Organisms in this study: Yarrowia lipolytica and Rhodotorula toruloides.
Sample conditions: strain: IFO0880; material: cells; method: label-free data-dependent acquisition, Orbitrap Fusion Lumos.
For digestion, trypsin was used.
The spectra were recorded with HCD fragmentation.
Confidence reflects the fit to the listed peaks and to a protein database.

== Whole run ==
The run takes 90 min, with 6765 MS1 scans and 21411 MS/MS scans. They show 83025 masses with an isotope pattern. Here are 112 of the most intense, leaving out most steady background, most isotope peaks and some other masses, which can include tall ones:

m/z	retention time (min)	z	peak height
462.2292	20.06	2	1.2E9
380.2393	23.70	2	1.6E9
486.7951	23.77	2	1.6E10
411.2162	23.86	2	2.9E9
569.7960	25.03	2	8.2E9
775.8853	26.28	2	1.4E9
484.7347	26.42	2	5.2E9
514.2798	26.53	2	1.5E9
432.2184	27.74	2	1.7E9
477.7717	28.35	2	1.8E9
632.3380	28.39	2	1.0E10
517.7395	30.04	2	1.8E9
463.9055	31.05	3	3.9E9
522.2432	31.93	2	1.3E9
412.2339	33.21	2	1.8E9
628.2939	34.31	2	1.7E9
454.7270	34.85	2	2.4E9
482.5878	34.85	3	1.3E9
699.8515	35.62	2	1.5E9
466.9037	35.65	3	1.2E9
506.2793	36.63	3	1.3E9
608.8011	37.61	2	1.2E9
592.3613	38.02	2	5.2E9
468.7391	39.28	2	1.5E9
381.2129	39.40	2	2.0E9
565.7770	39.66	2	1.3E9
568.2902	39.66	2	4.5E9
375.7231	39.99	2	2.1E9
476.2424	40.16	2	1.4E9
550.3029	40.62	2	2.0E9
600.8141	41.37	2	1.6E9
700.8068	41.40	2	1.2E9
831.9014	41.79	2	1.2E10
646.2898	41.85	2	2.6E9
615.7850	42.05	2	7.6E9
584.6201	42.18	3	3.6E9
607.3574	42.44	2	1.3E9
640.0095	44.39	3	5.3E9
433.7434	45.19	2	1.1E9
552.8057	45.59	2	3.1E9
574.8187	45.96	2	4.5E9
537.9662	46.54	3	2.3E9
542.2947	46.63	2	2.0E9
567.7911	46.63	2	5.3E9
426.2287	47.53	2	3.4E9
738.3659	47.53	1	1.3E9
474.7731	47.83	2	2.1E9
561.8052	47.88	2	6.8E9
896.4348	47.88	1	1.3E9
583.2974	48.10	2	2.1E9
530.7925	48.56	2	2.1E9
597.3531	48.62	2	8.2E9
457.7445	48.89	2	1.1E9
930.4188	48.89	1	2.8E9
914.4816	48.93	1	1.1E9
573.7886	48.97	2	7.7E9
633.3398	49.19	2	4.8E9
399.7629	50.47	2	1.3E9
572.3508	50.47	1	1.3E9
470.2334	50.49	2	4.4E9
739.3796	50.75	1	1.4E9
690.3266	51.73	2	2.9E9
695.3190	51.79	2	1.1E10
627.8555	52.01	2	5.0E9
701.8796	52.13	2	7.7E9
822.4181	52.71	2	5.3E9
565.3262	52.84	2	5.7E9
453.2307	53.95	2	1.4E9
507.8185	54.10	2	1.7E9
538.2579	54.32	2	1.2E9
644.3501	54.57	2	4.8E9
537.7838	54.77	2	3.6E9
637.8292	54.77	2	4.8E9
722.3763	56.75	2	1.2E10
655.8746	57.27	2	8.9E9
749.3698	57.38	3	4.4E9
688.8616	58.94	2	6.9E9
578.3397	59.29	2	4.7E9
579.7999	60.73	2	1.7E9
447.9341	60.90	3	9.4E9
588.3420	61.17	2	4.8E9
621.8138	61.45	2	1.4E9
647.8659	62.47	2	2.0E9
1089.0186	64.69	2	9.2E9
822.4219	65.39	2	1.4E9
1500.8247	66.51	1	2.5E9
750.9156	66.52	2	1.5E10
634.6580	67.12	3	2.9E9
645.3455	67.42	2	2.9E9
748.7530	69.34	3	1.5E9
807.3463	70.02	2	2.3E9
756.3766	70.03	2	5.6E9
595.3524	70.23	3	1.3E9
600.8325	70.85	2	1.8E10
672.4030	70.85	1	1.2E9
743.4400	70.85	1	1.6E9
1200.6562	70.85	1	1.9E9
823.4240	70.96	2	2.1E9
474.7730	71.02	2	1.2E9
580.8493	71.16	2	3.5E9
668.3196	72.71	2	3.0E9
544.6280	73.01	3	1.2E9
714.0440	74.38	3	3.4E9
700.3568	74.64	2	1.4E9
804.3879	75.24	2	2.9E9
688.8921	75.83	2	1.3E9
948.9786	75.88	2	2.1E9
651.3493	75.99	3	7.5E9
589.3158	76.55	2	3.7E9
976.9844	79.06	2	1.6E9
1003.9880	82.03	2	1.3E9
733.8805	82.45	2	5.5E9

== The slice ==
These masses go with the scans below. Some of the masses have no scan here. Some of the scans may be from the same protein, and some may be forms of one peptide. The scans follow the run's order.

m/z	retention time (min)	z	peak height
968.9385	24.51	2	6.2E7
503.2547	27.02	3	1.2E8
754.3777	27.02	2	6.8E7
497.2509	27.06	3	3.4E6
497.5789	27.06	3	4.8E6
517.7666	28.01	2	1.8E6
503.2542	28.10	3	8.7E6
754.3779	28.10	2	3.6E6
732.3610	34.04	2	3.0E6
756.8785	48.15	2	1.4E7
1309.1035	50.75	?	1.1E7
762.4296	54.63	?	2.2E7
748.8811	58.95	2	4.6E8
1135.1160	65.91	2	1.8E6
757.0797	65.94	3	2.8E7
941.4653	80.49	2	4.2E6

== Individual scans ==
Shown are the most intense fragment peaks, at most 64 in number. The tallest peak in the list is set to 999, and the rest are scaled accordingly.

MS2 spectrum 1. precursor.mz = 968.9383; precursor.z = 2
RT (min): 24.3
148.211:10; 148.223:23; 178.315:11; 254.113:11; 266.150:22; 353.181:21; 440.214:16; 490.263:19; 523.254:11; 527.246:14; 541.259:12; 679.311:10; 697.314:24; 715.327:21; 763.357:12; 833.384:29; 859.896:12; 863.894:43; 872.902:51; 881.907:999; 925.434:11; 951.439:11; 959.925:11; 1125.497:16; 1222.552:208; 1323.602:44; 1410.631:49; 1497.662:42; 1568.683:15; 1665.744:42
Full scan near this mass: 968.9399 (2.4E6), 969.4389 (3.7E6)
Fragment annotation: 490.26 y4; 763.36 y7; 951.44 y9; 1125.50 y11; 1222.55 y12; 1323.60 y13; 1410.63 y14; 1497.66 y15; 1568.68 y16; 1665.74 y17; 833.38 y17 2+; 881.91 y18 2+; 925.43 y19 2+; 440.21 b5; 527.25 b6; 715.33 b8; 872.90 y18-H2O 2+; 254.11 b3-H2O; 697.31 b8-H2O; 959.93 precursor-H2O 2+; 266.15 internal-PPA; 353.18 internal-SPPA; 541.26 internal-PPASST
Rank 1: SSPPASSTPSSSTSADEVSR
ID confidence: confident

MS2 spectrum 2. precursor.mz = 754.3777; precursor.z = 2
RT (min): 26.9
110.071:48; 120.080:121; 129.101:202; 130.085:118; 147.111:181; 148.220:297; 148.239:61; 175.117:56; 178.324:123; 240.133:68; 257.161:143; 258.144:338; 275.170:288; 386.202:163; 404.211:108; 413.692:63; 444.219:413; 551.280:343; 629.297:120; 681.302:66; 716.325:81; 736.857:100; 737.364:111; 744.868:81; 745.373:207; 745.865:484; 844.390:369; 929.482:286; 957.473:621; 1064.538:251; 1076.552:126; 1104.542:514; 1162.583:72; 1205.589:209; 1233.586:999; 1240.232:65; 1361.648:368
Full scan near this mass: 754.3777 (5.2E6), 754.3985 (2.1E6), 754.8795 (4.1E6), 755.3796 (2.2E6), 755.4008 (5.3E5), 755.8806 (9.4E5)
Fragment annotation: 147.11 y1; 275.17 y2; 404.21 y3; 551.28 y4; 1064.54 y9; 444.22 b4; 629.30 b6; 716.33 b7; 844.39 b8; 957.47 b9; 1104.54 b10; 1233.59 b11; 1361.65 b12; 129.10 y1-H2O; 130.09 y1-NH3; 257.16 y2-H2O; 258.14 y2-NH3; 386.20 y3-H2O; 413.69 b8-H2O 2+; 929.48 a9; 1076.55 a10; 1205.59 a11; 745.37 precursor-H2O 2+; 745.87 precursor-NH3 2+; 120.08 imm(F)
Rank 1: ARTDGQSQIFEQK
ID confidence: confident

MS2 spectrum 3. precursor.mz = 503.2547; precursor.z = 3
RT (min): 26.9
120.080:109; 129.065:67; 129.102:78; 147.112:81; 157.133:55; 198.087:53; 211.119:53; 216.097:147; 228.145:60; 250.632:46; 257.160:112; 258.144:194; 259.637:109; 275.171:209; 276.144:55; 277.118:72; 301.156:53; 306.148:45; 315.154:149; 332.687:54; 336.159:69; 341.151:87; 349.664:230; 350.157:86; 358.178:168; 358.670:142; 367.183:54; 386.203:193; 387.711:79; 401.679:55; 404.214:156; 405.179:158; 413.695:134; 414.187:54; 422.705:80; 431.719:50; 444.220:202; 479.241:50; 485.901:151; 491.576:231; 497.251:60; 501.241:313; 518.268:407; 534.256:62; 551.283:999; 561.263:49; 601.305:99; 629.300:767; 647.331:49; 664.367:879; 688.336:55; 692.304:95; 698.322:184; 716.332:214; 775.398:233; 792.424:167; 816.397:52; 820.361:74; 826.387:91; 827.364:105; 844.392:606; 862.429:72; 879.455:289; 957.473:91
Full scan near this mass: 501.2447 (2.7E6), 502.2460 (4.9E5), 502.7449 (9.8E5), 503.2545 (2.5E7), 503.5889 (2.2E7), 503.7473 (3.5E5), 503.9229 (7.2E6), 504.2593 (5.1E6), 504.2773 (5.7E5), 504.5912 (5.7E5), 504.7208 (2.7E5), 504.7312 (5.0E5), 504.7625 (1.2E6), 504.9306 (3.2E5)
The same neutral mass as scan 2, at another charge and at about the same time. Recurring here: that scan's b6, b7, b8, b9, y1, y2, y3 and y4.
Fragment annotation: 147.11 y1; 275.17 y2; 404.21 y3; 551.28 y4; 276.14 y4 2+; 664.37 y5; 332.69 y5 2+; 792.42 y6; 879.46 y7; 228.15 b2; 444.22 b4; 501.24 b5; 629.30 b6; 315.15 b6 2+; 716.33 b7; 358.67 b7 2+; 844.39 b8; 957.47 b9; 479.24 b9 2+; 129.10 y1-H2O; 257.16 y2-H2O; 258.14 y2-NH3; 386.20 y3-H2O; 534.26 y4-NH3; 775.40 y6-NH3; 387.71 y6-H2O 2+; 862.43 y7-NH3; 431.72 y7-NH3 2+; 211.12 b2-NH3; 306.15 b6-H2O 2+; 698.32 b7-H2O; 349.66 b7-H2O 2+; 350.16 b7-NH3 2+; 826.39 b8-H2O; 827.36 b8-NH3; 413.70 b8-H2O 2+; 414.19 b8-NH3 2+; 601.31 a6; 688.34 a7; 816.40 a8; 497.25 precursor-H2O 3+; 198.09 internal-QS-H2O; 216.10 internal-QS; 277.12 internal-FE; 405.18 internal-FEQ; 120.08 imm(F)
Rank 1: ARTDGQSQIFEQK
ID confidence: confident

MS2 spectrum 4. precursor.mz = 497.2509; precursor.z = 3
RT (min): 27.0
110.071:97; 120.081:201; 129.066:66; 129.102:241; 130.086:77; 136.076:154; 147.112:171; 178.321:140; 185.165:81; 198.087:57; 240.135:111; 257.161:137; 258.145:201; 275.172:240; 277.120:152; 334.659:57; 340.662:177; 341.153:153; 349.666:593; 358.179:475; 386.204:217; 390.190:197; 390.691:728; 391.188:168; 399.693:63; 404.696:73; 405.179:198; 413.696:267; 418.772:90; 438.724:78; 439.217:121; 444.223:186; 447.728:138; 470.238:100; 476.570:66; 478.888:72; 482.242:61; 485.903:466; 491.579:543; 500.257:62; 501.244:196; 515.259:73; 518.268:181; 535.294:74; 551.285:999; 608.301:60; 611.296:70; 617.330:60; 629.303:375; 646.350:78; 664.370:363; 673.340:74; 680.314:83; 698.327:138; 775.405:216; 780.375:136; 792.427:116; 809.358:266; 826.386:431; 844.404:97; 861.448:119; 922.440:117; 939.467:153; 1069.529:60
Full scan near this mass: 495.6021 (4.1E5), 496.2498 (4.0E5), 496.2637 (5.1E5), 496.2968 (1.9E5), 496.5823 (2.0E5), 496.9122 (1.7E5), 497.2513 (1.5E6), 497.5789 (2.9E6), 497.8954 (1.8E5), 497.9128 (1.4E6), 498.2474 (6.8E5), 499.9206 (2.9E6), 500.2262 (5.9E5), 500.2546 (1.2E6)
Relative to scan 2, the neutral mass is about 18.01 Da lighter. Shared peaks include scan 2's b4, b6, y1, y2 and y4. Moved by the same mass: that scan's b7 to 698.33, b8 to 826.39, b9 to 939.47.
Fragment annotation: 147.11 y1; 275.17 y2; 551.29 y4; 664.37 y5; 792.43 y6; 861.45 y7; 444.22 b4; 501.24 b5; 629.30 b6; 698.33 b7; 349.67 b7 2+; 826.39 b8; 413.70 b8 2+; 939.47 b9; 470.24 b9 2+; 129.10 y1-H2O; 130.09 y1-NH3; 257.16 y2-H2O; 258.15 y2-NH3; 386.20 y3-H2O; 775.41 y6-NH3; 515.26 y9-NH3 2+; 611.30 b6-H2O; 680.31 b7-H2O; 340.66 b7-H2O 2+; 341.15 b7-NH3 2+; 809.36 b8-NH3; 405.18 b8-NH3 2+; 922.44 b9-NH3; 491.58 precursor-NH3 3+; 198.09 internal-QS[Dehydrated]; 277.12 internal-FE; 120.08 imm(F)
Rank 1: ARTDGQS[Dehydrated]QIFEQK
ID confidence: fairly confident

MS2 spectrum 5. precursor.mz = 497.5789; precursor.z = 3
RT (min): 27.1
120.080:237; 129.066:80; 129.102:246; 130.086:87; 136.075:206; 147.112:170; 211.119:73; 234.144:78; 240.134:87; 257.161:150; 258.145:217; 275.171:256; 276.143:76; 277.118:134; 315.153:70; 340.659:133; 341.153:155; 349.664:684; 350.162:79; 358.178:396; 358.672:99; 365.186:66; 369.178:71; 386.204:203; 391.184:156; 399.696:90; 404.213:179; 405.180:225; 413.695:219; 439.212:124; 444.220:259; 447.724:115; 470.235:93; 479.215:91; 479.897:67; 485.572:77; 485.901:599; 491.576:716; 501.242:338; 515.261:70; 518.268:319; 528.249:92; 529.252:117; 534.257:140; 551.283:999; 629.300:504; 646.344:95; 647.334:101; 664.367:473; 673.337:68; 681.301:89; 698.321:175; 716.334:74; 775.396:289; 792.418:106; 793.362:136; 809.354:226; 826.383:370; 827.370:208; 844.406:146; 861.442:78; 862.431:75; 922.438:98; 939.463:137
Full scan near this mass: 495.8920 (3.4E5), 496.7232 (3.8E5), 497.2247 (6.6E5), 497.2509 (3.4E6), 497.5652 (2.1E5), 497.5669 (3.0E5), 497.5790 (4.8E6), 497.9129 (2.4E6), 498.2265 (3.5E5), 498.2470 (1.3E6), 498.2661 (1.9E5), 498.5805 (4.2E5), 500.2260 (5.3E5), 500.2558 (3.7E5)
Relative to scan 2, this peptide measures about 17.03 Da lighter. The peaks in common include scan 2's b4, b6, b7, y1, y2, y3 and y4. Moved by the same mass: that scan's b8 to 827.37.
Fragment annotation: 147.11 y1; 275.17 y2; 404.21 y3; 551.28 y4; 276.14 y4 2+; 664.37 y5; 775.40 y6; 862.43 y7; 444.22 b4; 501.24 b5; 629.30 b6; 315.15 b6 2+; 716.33 b7; 358.67 b7 2+; 827.37 b8; 129.10 y1-H2O; 130.09 y1-NH3; 257.16 y2-H2O; 258.15 y2-NH3; 386.20 y3-H2O; 534.26 y4-NH3; 647.33 y5-NH3; 844.41 y7-H2O; 515.26 y9-H2O 2+; 211.12 b2-NH3; 698.32 b7-H2O; 349.66 b7-H2O 2+; 350.16 b7-NH3 2+; 809.35 b8-H2O; 405.18 b8-H2O 2+; 922.44 b9-H2O; 491.58 precursor-H2O 3+; 277.12 internal-FE; 120.08 imm(F)
Rank 1: ARTDGQSQ[Ammonia-loss]IFEQK
ID confidence: fairly confident

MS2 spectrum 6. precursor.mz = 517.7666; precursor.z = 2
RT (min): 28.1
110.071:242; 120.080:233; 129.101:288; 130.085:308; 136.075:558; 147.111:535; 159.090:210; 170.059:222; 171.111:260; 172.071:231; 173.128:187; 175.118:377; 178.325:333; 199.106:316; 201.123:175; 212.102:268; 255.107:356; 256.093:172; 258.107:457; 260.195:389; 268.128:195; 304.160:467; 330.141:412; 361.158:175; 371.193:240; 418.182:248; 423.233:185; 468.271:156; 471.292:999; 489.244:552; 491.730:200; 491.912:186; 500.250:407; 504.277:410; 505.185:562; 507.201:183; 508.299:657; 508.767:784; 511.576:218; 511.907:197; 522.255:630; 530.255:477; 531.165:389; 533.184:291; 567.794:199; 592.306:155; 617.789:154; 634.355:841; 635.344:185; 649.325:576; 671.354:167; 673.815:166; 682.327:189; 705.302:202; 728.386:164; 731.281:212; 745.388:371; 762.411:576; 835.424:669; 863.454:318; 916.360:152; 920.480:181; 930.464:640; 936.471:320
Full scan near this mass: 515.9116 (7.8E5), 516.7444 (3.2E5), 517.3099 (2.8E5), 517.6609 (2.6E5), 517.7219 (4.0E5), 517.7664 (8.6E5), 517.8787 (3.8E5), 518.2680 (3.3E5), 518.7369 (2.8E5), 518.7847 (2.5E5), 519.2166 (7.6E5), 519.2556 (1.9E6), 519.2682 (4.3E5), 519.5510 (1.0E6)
Fragment annotation: 147.11 y1; 260.20 y2; 471.29 y4; 634.36 y5; 762.41 y6; 863.45 y7; 920.48 y8; 172.07 b2; 129.10 y1-H2O; 130.09 y1-NH3; 745.39 y6-NH3; 423.23 y7-H2O 2+; 255.11 b3-H2O; 256.09 b3-NH3; 508.77 precursor-H2O 2+; 136.08 imm(Y)
Rank 1: NGTQYPNIK
ID confidence: confident

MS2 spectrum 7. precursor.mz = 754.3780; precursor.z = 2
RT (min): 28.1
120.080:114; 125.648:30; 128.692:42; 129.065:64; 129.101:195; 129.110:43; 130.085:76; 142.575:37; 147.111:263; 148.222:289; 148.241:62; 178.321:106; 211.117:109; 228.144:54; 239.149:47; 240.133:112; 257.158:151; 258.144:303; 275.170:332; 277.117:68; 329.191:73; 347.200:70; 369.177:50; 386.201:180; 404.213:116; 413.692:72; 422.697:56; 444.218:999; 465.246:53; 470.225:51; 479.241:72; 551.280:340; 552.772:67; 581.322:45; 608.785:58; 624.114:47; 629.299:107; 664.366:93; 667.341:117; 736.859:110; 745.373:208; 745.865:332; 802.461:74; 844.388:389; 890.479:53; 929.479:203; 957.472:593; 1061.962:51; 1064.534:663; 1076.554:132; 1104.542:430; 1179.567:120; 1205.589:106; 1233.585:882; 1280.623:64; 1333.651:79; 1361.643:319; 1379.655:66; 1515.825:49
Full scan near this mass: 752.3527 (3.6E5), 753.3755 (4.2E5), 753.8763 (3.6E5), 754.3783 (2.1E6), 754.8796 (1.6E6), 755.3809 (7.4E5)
Same precursor as scan 2. Recurring here: scan 2's b10, b11, b12, y1, y2, y3, y4 and y9.
Fragment annotation: 147.11 y1; 275.17 y2; 404.21 y3; 551.28 y4; 664.37 y5; 1064.53 y9; 1179.57 y10; 1280.62 y11; 228.14 b2; 329.19 b3; 444.22 b4; 629.30 b6; 844.39 b8; 422.70 b8 2+; 957.47 b9; 479.24 b9 2+; 1104.54 b10; 552.77 b10 2+; 1233.59 b11; 1361.64 b12; 129.10 y1-H2O; 130.09 y1-NH3; 257.16 y2-H2O; 258.14 y2-NH3; 386.20 y3-H2O; 211.12 b2-NH3; 413.69 b8-H2O 2+; 608.79 b11-NH3 2+; 929.48 a9; 1205.59 a11; 1333.65 a12; 745.37 precursor-H2O 2+; 745.87 precursor-NH3 2+; 277.12 internal-FE; 120.08 imm(F)
Rank 1: ARTDGQSQIFEQK
ID confidence: confident

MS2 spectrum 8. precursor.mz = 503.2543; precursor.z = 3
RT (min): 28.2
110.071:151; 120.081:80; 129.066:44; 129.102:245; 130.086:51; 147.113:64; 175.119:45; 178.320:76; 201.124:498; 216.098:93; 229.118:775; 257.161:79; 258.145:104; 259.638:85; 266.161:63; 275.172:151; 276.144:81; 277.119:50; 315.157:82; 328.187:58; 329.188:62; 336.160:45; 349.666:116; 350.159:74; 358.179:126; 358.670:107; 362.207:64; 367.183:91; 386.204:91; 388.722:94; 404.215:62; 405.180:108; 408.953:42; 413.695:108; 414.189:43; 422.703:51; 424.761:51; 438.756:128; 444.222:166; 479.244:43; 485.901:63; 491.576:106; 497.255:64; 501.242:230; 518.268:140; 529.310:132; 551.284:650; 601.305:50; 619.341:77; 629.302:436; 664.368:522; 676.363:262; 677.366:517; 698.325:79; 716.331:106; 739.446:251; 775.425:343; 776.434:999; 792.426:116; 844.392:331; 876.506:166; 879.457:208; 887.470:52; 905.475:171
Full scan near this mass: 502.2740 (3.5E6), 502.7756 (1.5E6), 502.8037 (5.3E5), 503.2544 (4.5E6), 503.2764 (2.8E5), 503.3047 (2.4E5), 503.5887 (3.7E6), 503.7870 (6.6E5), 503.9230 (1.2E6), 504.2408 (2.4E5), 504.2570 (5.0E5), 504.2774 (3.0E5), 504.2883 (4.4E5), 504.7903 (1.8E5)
The same neutral mass as scan 2, in a different charge state. The peaks in common include scan 2's b4, b6, b7, b8, y1, y2, y3 and y4.
Fragment annotation: 147.11 y1; 275.17 y2; 404.22 y3; 551.28 y4; 276.14 y4 2+; 664.37 y5; 792.43 y6; 879.46 y7; 444.22 b4; 501.24 b5; 629.30 b6; 315.16 b6 2+; 716.33 b7; 358.67 b7 2+; 844.39 b8; 422.70 b8 2+; 479.24 b9 2+; 129.10 y1-H2O; 130.09 y1-NH3; 257.16 y2-H2O; 258.15 y2-NH3; 386.20 y3-H2O; 698.33 b7-H2O; 349.67 b7-H2O 2+; 350.16 b7-NH3 2+; 413.70 b8-H2O 2+; 414.19 b8-NH3 2+; 601.31 a6; 497.26 precursor-H2O 3+; 216.10 internal-QS; 277.12 internal-FE; 405.18 internal-FEQ; 120.08 imm(F)
Rank 1: ARTDGQSQIFEQK
ID confidence: confident
Looks chimeric with: VEVGGSITNK, 2+, precursor 502.27. Ions: 229.12 b2; 328.19 b3; 362.21 y3; 619.34 y6; 676.36 y7

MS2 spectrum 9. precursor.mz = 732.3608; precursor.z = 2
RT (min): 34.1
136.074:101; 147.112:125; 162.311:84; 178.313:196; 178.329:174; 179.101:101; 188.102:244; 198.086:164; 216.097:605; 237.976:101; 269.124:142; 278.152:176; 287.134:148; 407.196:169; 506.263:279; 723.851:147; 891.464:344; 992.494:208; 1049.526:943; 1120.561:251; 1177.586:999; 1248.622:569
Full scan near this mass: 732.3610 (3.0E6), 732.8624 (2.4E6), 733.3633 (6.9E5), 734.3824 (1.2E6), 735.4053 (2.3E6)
Fragment annotation: 147.11 y1; 278.15 y2; 407.20 y3; 506.26 y4; 891.46 y8; 992.49 y9; 1049.53 y10; 1120.56 y11; 1177.59 y12; 1248.62 y13; 216.10 b2; 287.13 b3; 198.09 b2-H2O; 269.12 b3-H2O; 188.10 a2; 723.85 precursor-NH3 2+
Rank 1: NTAGAGTSQAVVEMK
ID confidence: confident

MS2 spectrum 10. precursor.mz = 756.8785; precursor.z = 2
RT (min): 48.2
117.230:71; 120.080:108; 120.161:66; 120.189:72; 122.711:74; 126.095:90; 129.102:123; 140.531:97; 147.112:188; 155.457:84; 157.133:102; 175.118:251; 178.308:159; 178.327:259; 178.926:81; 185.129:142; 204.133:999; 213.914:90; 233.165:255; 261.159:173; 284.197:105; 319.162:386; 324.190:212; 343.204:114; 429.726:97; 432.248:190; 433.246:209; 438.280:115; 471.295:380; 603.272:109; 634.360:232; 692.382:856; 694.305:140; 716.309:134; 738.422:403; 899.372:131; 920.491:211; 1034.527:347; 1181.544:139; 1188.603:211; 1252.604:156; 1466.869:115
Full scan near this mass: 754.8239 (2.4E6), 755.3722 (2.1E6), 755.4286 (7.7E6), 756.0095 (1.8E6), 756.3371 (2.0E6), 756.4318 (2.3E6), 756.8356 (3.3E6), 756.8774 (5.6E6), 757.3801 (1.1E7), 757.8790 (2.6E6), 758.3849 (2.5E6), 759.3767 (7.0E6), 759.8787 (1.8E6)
Against scan 6, the neutral mass is about 478.22 Da heavier. Recurring here: that scan's y1, y4, y5 and y8.
Fragment annotation: 147.11 y1; 471.30 y4; 634.36 y5; 920.49 y8; 1034.53 y9; 1181.54 y10; 1252.60 y11; 261.16 b2; 129.10 y1-H2O; 1188.60 y11-CH4SO; 233.17 a2; 120.08 imm(F)
Rank 1: FLAM[Oxidation]NGTQYPNIK
ID confidence: confident

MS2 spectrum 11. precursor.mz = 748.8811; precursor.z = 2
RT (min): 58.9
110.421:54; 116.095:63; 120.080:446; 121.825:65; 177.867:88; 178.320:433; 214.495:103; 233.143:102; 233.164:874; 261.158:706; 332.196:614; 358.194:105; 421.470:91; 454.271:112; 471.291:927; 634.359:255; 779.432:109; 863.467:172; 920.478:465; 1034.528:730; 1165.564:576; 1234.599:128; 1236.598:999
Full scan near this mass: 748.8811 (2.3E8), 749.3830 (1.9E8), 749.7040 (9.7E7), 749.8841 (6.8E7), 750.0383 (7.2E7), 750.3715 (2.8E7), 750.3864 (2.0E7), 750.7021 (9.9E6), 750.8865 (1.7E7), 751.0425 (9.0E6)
Against scan 10, this peptide measures about 15.99 Da lighter. Shared peaks include scan 10's b2, y4, y5, y8 and y9. Moved by the same mass: scan 10's y10 to 1165.56, y11 to 1236.60.
Fragment annotation: 471.29 y4; 634.36 y5; 863.47 y7; 920.48 y8; 1034.53 y9; 1165.56 y10; 1236.60 y11; 261.16 b2; 332.20 b3; 454.27 y4-NH3; 233.16 a2; 120.08 imm(F)
Rank 1: FLAMNGTQYPNIK
ID confidence: confident

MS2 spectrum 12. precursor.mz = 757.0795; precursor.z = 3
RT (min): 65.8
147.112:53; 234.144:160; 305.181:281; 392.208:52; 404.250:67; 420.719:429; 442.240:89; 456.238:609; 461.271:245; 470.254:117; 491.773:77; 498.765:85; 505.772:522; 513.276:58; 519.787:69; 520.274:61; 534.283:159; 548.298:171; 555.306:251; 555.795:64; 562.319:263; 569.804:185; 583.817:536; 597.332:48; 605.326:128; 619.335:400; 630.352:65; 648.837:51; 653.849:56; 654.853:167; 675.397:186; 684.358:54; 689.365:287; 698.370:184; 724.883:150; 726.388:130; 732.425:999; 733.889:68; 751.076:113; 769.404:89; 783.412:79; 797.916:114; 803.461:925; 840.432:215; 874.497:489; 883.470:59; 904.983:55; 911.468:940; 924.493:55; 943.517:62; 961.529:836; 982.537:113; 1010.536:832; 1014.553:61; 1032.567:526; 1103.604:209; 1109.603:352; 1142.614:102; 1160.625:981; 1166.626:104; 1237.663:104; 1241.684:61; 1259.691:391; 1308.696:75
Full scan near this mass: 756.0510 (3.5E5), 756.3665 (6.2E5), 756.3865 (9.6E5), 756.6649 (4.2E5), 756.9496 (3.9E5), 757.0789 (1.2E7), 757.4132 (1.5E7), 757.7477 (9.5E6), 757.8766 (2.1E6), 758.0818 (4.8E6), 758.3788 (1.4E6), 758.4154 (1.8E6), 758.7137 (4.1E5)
Fragment annotation: 147.11 y1; 234.14 y2; 305.18 y3; 404.25 y4; 461.27 y5; 562.32 y6; 675.40 y7; 732.43 y8; 803.46 y9; 874.50 y10; 961.53 y11; 1032.57 y12; 1103.60 y13; 1160.63 y14; 1259.69 y15; 630.35 y15 2+; 513.28 b5; 726.39 b8; 783.41 b9; 392.21 b9 2+; 840.43 b10; 420.72 b10 2+; 911.47 b11; 456.24 b11 2+; 1010.54 b12; 505.77 b12 2+; 1109.60 b13; 555.31 b13 2+; 1166.63 b14; 583.82 b14 2+; 1237.66 b15; 619.34 b15 2+; 1308.70 b16; 654.85 b16 2+; 698.37 b17 2+; 733.89 b18 2+; 769.40 b19 2+; 797.92 b20 2+; 904.98 b22 2+; 943.52 y11-H2O; 1014.55 y12-H2O; 1142.61 y14-H2O; 1241.68 y15-H2O; 689.37 b17-H2O 2+; 724.88 b18-H2O 2+; 924.49 b23-H2O 2+; 883.47 a11; 982.54 a12; 751.08 precursor-H2O 3+; 442.24 internal-RDAV
Rank 1: ARDAVAAAGGAVVGAASAAGLTGVASK
ID confidence: confident

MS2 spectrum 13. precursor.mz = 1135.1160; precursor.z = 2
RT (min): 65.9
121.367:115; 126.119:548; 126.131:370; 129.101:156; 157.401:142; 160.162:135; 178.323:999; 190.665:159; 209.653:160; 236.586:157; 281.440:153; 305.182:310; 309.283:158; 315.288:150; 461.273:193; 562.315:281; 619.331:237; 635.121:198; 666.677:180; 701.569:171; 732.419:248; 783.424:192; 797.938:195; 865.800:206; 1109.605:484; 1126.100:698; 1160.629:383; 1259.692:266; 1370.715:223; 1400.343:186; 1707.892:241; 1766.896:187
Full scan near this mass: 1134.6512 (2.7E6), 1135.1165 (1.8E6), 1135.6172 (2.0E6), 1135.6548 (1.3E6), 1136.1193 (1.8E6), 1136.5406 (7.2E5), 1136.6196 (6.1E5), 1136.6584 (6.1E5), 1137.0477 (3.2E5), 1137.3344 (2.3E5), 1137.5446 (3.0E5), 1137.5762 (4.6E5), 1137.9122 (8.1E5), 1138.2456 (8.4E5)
The same neutral mass as scan 12, in a different charge state and at about the same time. Recurring here: that scan's b13, b15 2+, y3, y5, y6, y8, y14 and y15.
Fragment annotation: 305.18 y3; 461.27 y5; 562.32 y6; 732.42 y8; 1160.63 y14; 1259.69 y15; 783.42 b9; 1109.61 b13; 619.33 b15 2+; 1707.89 b21; 129.10 y1-H2O; 1126.10 precursor-H2O 2+
Rank 1: ARDAVAAAGGAVVGAASAAGLTGVASK
ID confidence: fairly confident

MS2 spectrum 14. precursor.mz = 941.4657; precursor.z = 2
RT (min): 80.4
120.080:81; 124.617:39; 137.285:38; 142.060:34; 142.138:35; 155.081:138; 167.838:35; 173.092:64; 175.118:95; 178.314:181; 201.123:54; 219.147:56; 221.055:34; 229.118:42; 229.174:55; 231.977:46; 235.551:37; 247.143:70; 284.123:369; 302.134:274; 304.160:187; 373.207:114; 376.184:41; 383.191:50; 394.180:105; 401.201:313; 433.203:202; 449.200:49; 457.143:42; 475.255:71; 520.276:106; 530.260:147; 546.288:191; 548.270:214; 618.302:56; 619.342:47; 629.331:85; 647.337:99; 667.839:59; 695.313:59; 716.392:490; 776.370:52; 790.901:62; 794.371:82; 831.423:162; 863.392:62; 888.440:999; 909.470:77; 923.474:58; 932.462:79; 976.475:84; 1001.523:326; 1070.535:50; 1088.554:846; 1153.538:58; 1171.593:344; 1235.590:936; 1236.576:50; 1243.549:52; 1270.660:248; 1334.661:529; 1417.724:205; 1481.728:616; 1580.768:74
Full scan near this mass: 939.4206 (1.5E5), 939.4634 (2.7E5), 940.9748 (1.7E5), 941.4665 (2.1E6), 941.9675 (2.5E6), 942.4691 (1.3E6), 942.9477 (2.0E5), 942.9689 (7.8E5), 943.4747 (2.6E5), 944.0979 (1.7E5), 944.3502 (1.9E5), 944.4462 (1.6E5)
Fragment annotation: 175.12 y1; 304.16 y2; 433.20 y3; 546.29 y4; 716.39 y6; 831.42 y7; 888.44 y8; 1001.52 y9; 1088.55 y10; 1235.59 y11; 618.30 y11 2+; 1334.66 y12; 667.84 y12 2+; 1481.73 y13; 790.90 y14 2+; 173.09 b2; 302.13 b3; 401.20 b4; 548.27 b5; 647.34 b6; 794.37 b7; 1070.54 y10-H2O; 1171.59 y11-CH4SO; 1270.66 y12-CH4SO; 1417.72 y13-CH4SO; 155.08 b2-H2O; 284.12 b3-H2O; 383.19 b4-H2O; 530.26 b5-H2O; 629.33 b6-H2O; 776.37 b7-H2O; 863.39 b8-H2O; 976.48 b9-H2O; 373.21 a4; 520.28 a5; 619.34 a6; 909.47 precursor-CH4SO 2+; 932.46 precursor-H2O 2+; 201.12 internal-SL; 219.15 internal-VF-CO; 229.12 internal-EV; 247.14 internal-VF; 376.18 internal-EVF; 394.18 internal-FVM[Oxidation]; 475.26 internal-EVFV; 120.08 imm(F)
Rank 1: ATEVFVM[Oxidation]SLGDGLLEER
ID confidence: confident

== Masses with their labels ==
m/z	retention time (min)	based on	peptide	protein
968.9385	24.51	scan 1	SSPPASSTPSSSTSADEVSR	PapD-like protein (A0A0K3CPZ4)
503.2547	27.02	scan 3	ARTDGQSQIFEQK	PapD-like protein (A0A0K3CPZ4)
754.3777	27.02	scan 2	ARTDGQSQIFEQK	PapD-like protein (A0A0K3CPZ4)
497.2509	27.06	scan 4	ARTDGQS[Dehydrated]QIFEQK	PapD-like protein (A0A0K3CPZ4)
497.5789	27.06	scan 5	ARTDGQSQ[Ammonia-loss]IFEQK	PapD-like protein (A0A0K3CPZ4)
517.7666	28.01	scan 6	NGTQYPNIK	histidine--tRNA ligase (A0A2T0AHM0)
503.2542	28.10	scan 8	ARTDGQSQIFEQK	PapD-like protein (A0A0K3CPZ4)
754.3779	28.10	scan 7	ARTDGQSQIFEQK	PapD-like protein (A0A0K3CPZ4)
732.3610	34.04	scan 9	NTAGAGTSQAVVEMK	PapD-like protein (A0A0K3CPZ4)
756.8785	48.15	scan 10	FLAM[Oxidation]NGTQYPNIK	histidine--tRNA ligase (A0A2T0AHM0)
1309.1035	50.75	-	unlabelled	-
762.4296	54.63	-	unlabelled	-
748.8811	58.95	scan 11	FLAMNGTQYPNIK	histidine--tRNA ligase (A0A2T0AHM0)
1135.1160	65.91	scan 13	ARDAVAAAGGAVVGAASAAGLTGVASK	PapD-like protein (A0A0K3CPZ4)
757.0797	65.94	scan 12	ARDAVAAAGGAVVGAASAAGLTGVASK	PapD-like protein (A0A0K3CPZ4)
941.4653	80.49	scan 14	ATEVFVM[Oxidation]SLGDGLLEER	histidine--tRNA ligase (A0A2T0AHM0)

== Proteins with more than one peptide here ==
- Scans 1, 2, 3, 4, 5, 7, 8, 9, 12 and 13: 4 peptides of PapD-like protein (FGENESH: predicted gene_14.173, A0A0K3CPZ4). These scans cover residues 114-126, 214-240, 254-273 and 313-327 of its 352 residues.
- Scans 6, 10, 11 and 14: 3 peptides of histidine--tRNA ligase (AAT19DRAFT_8575, A0A2T0AHM0). These scans cover residues 171-183 and 480-496 of its 582 residues.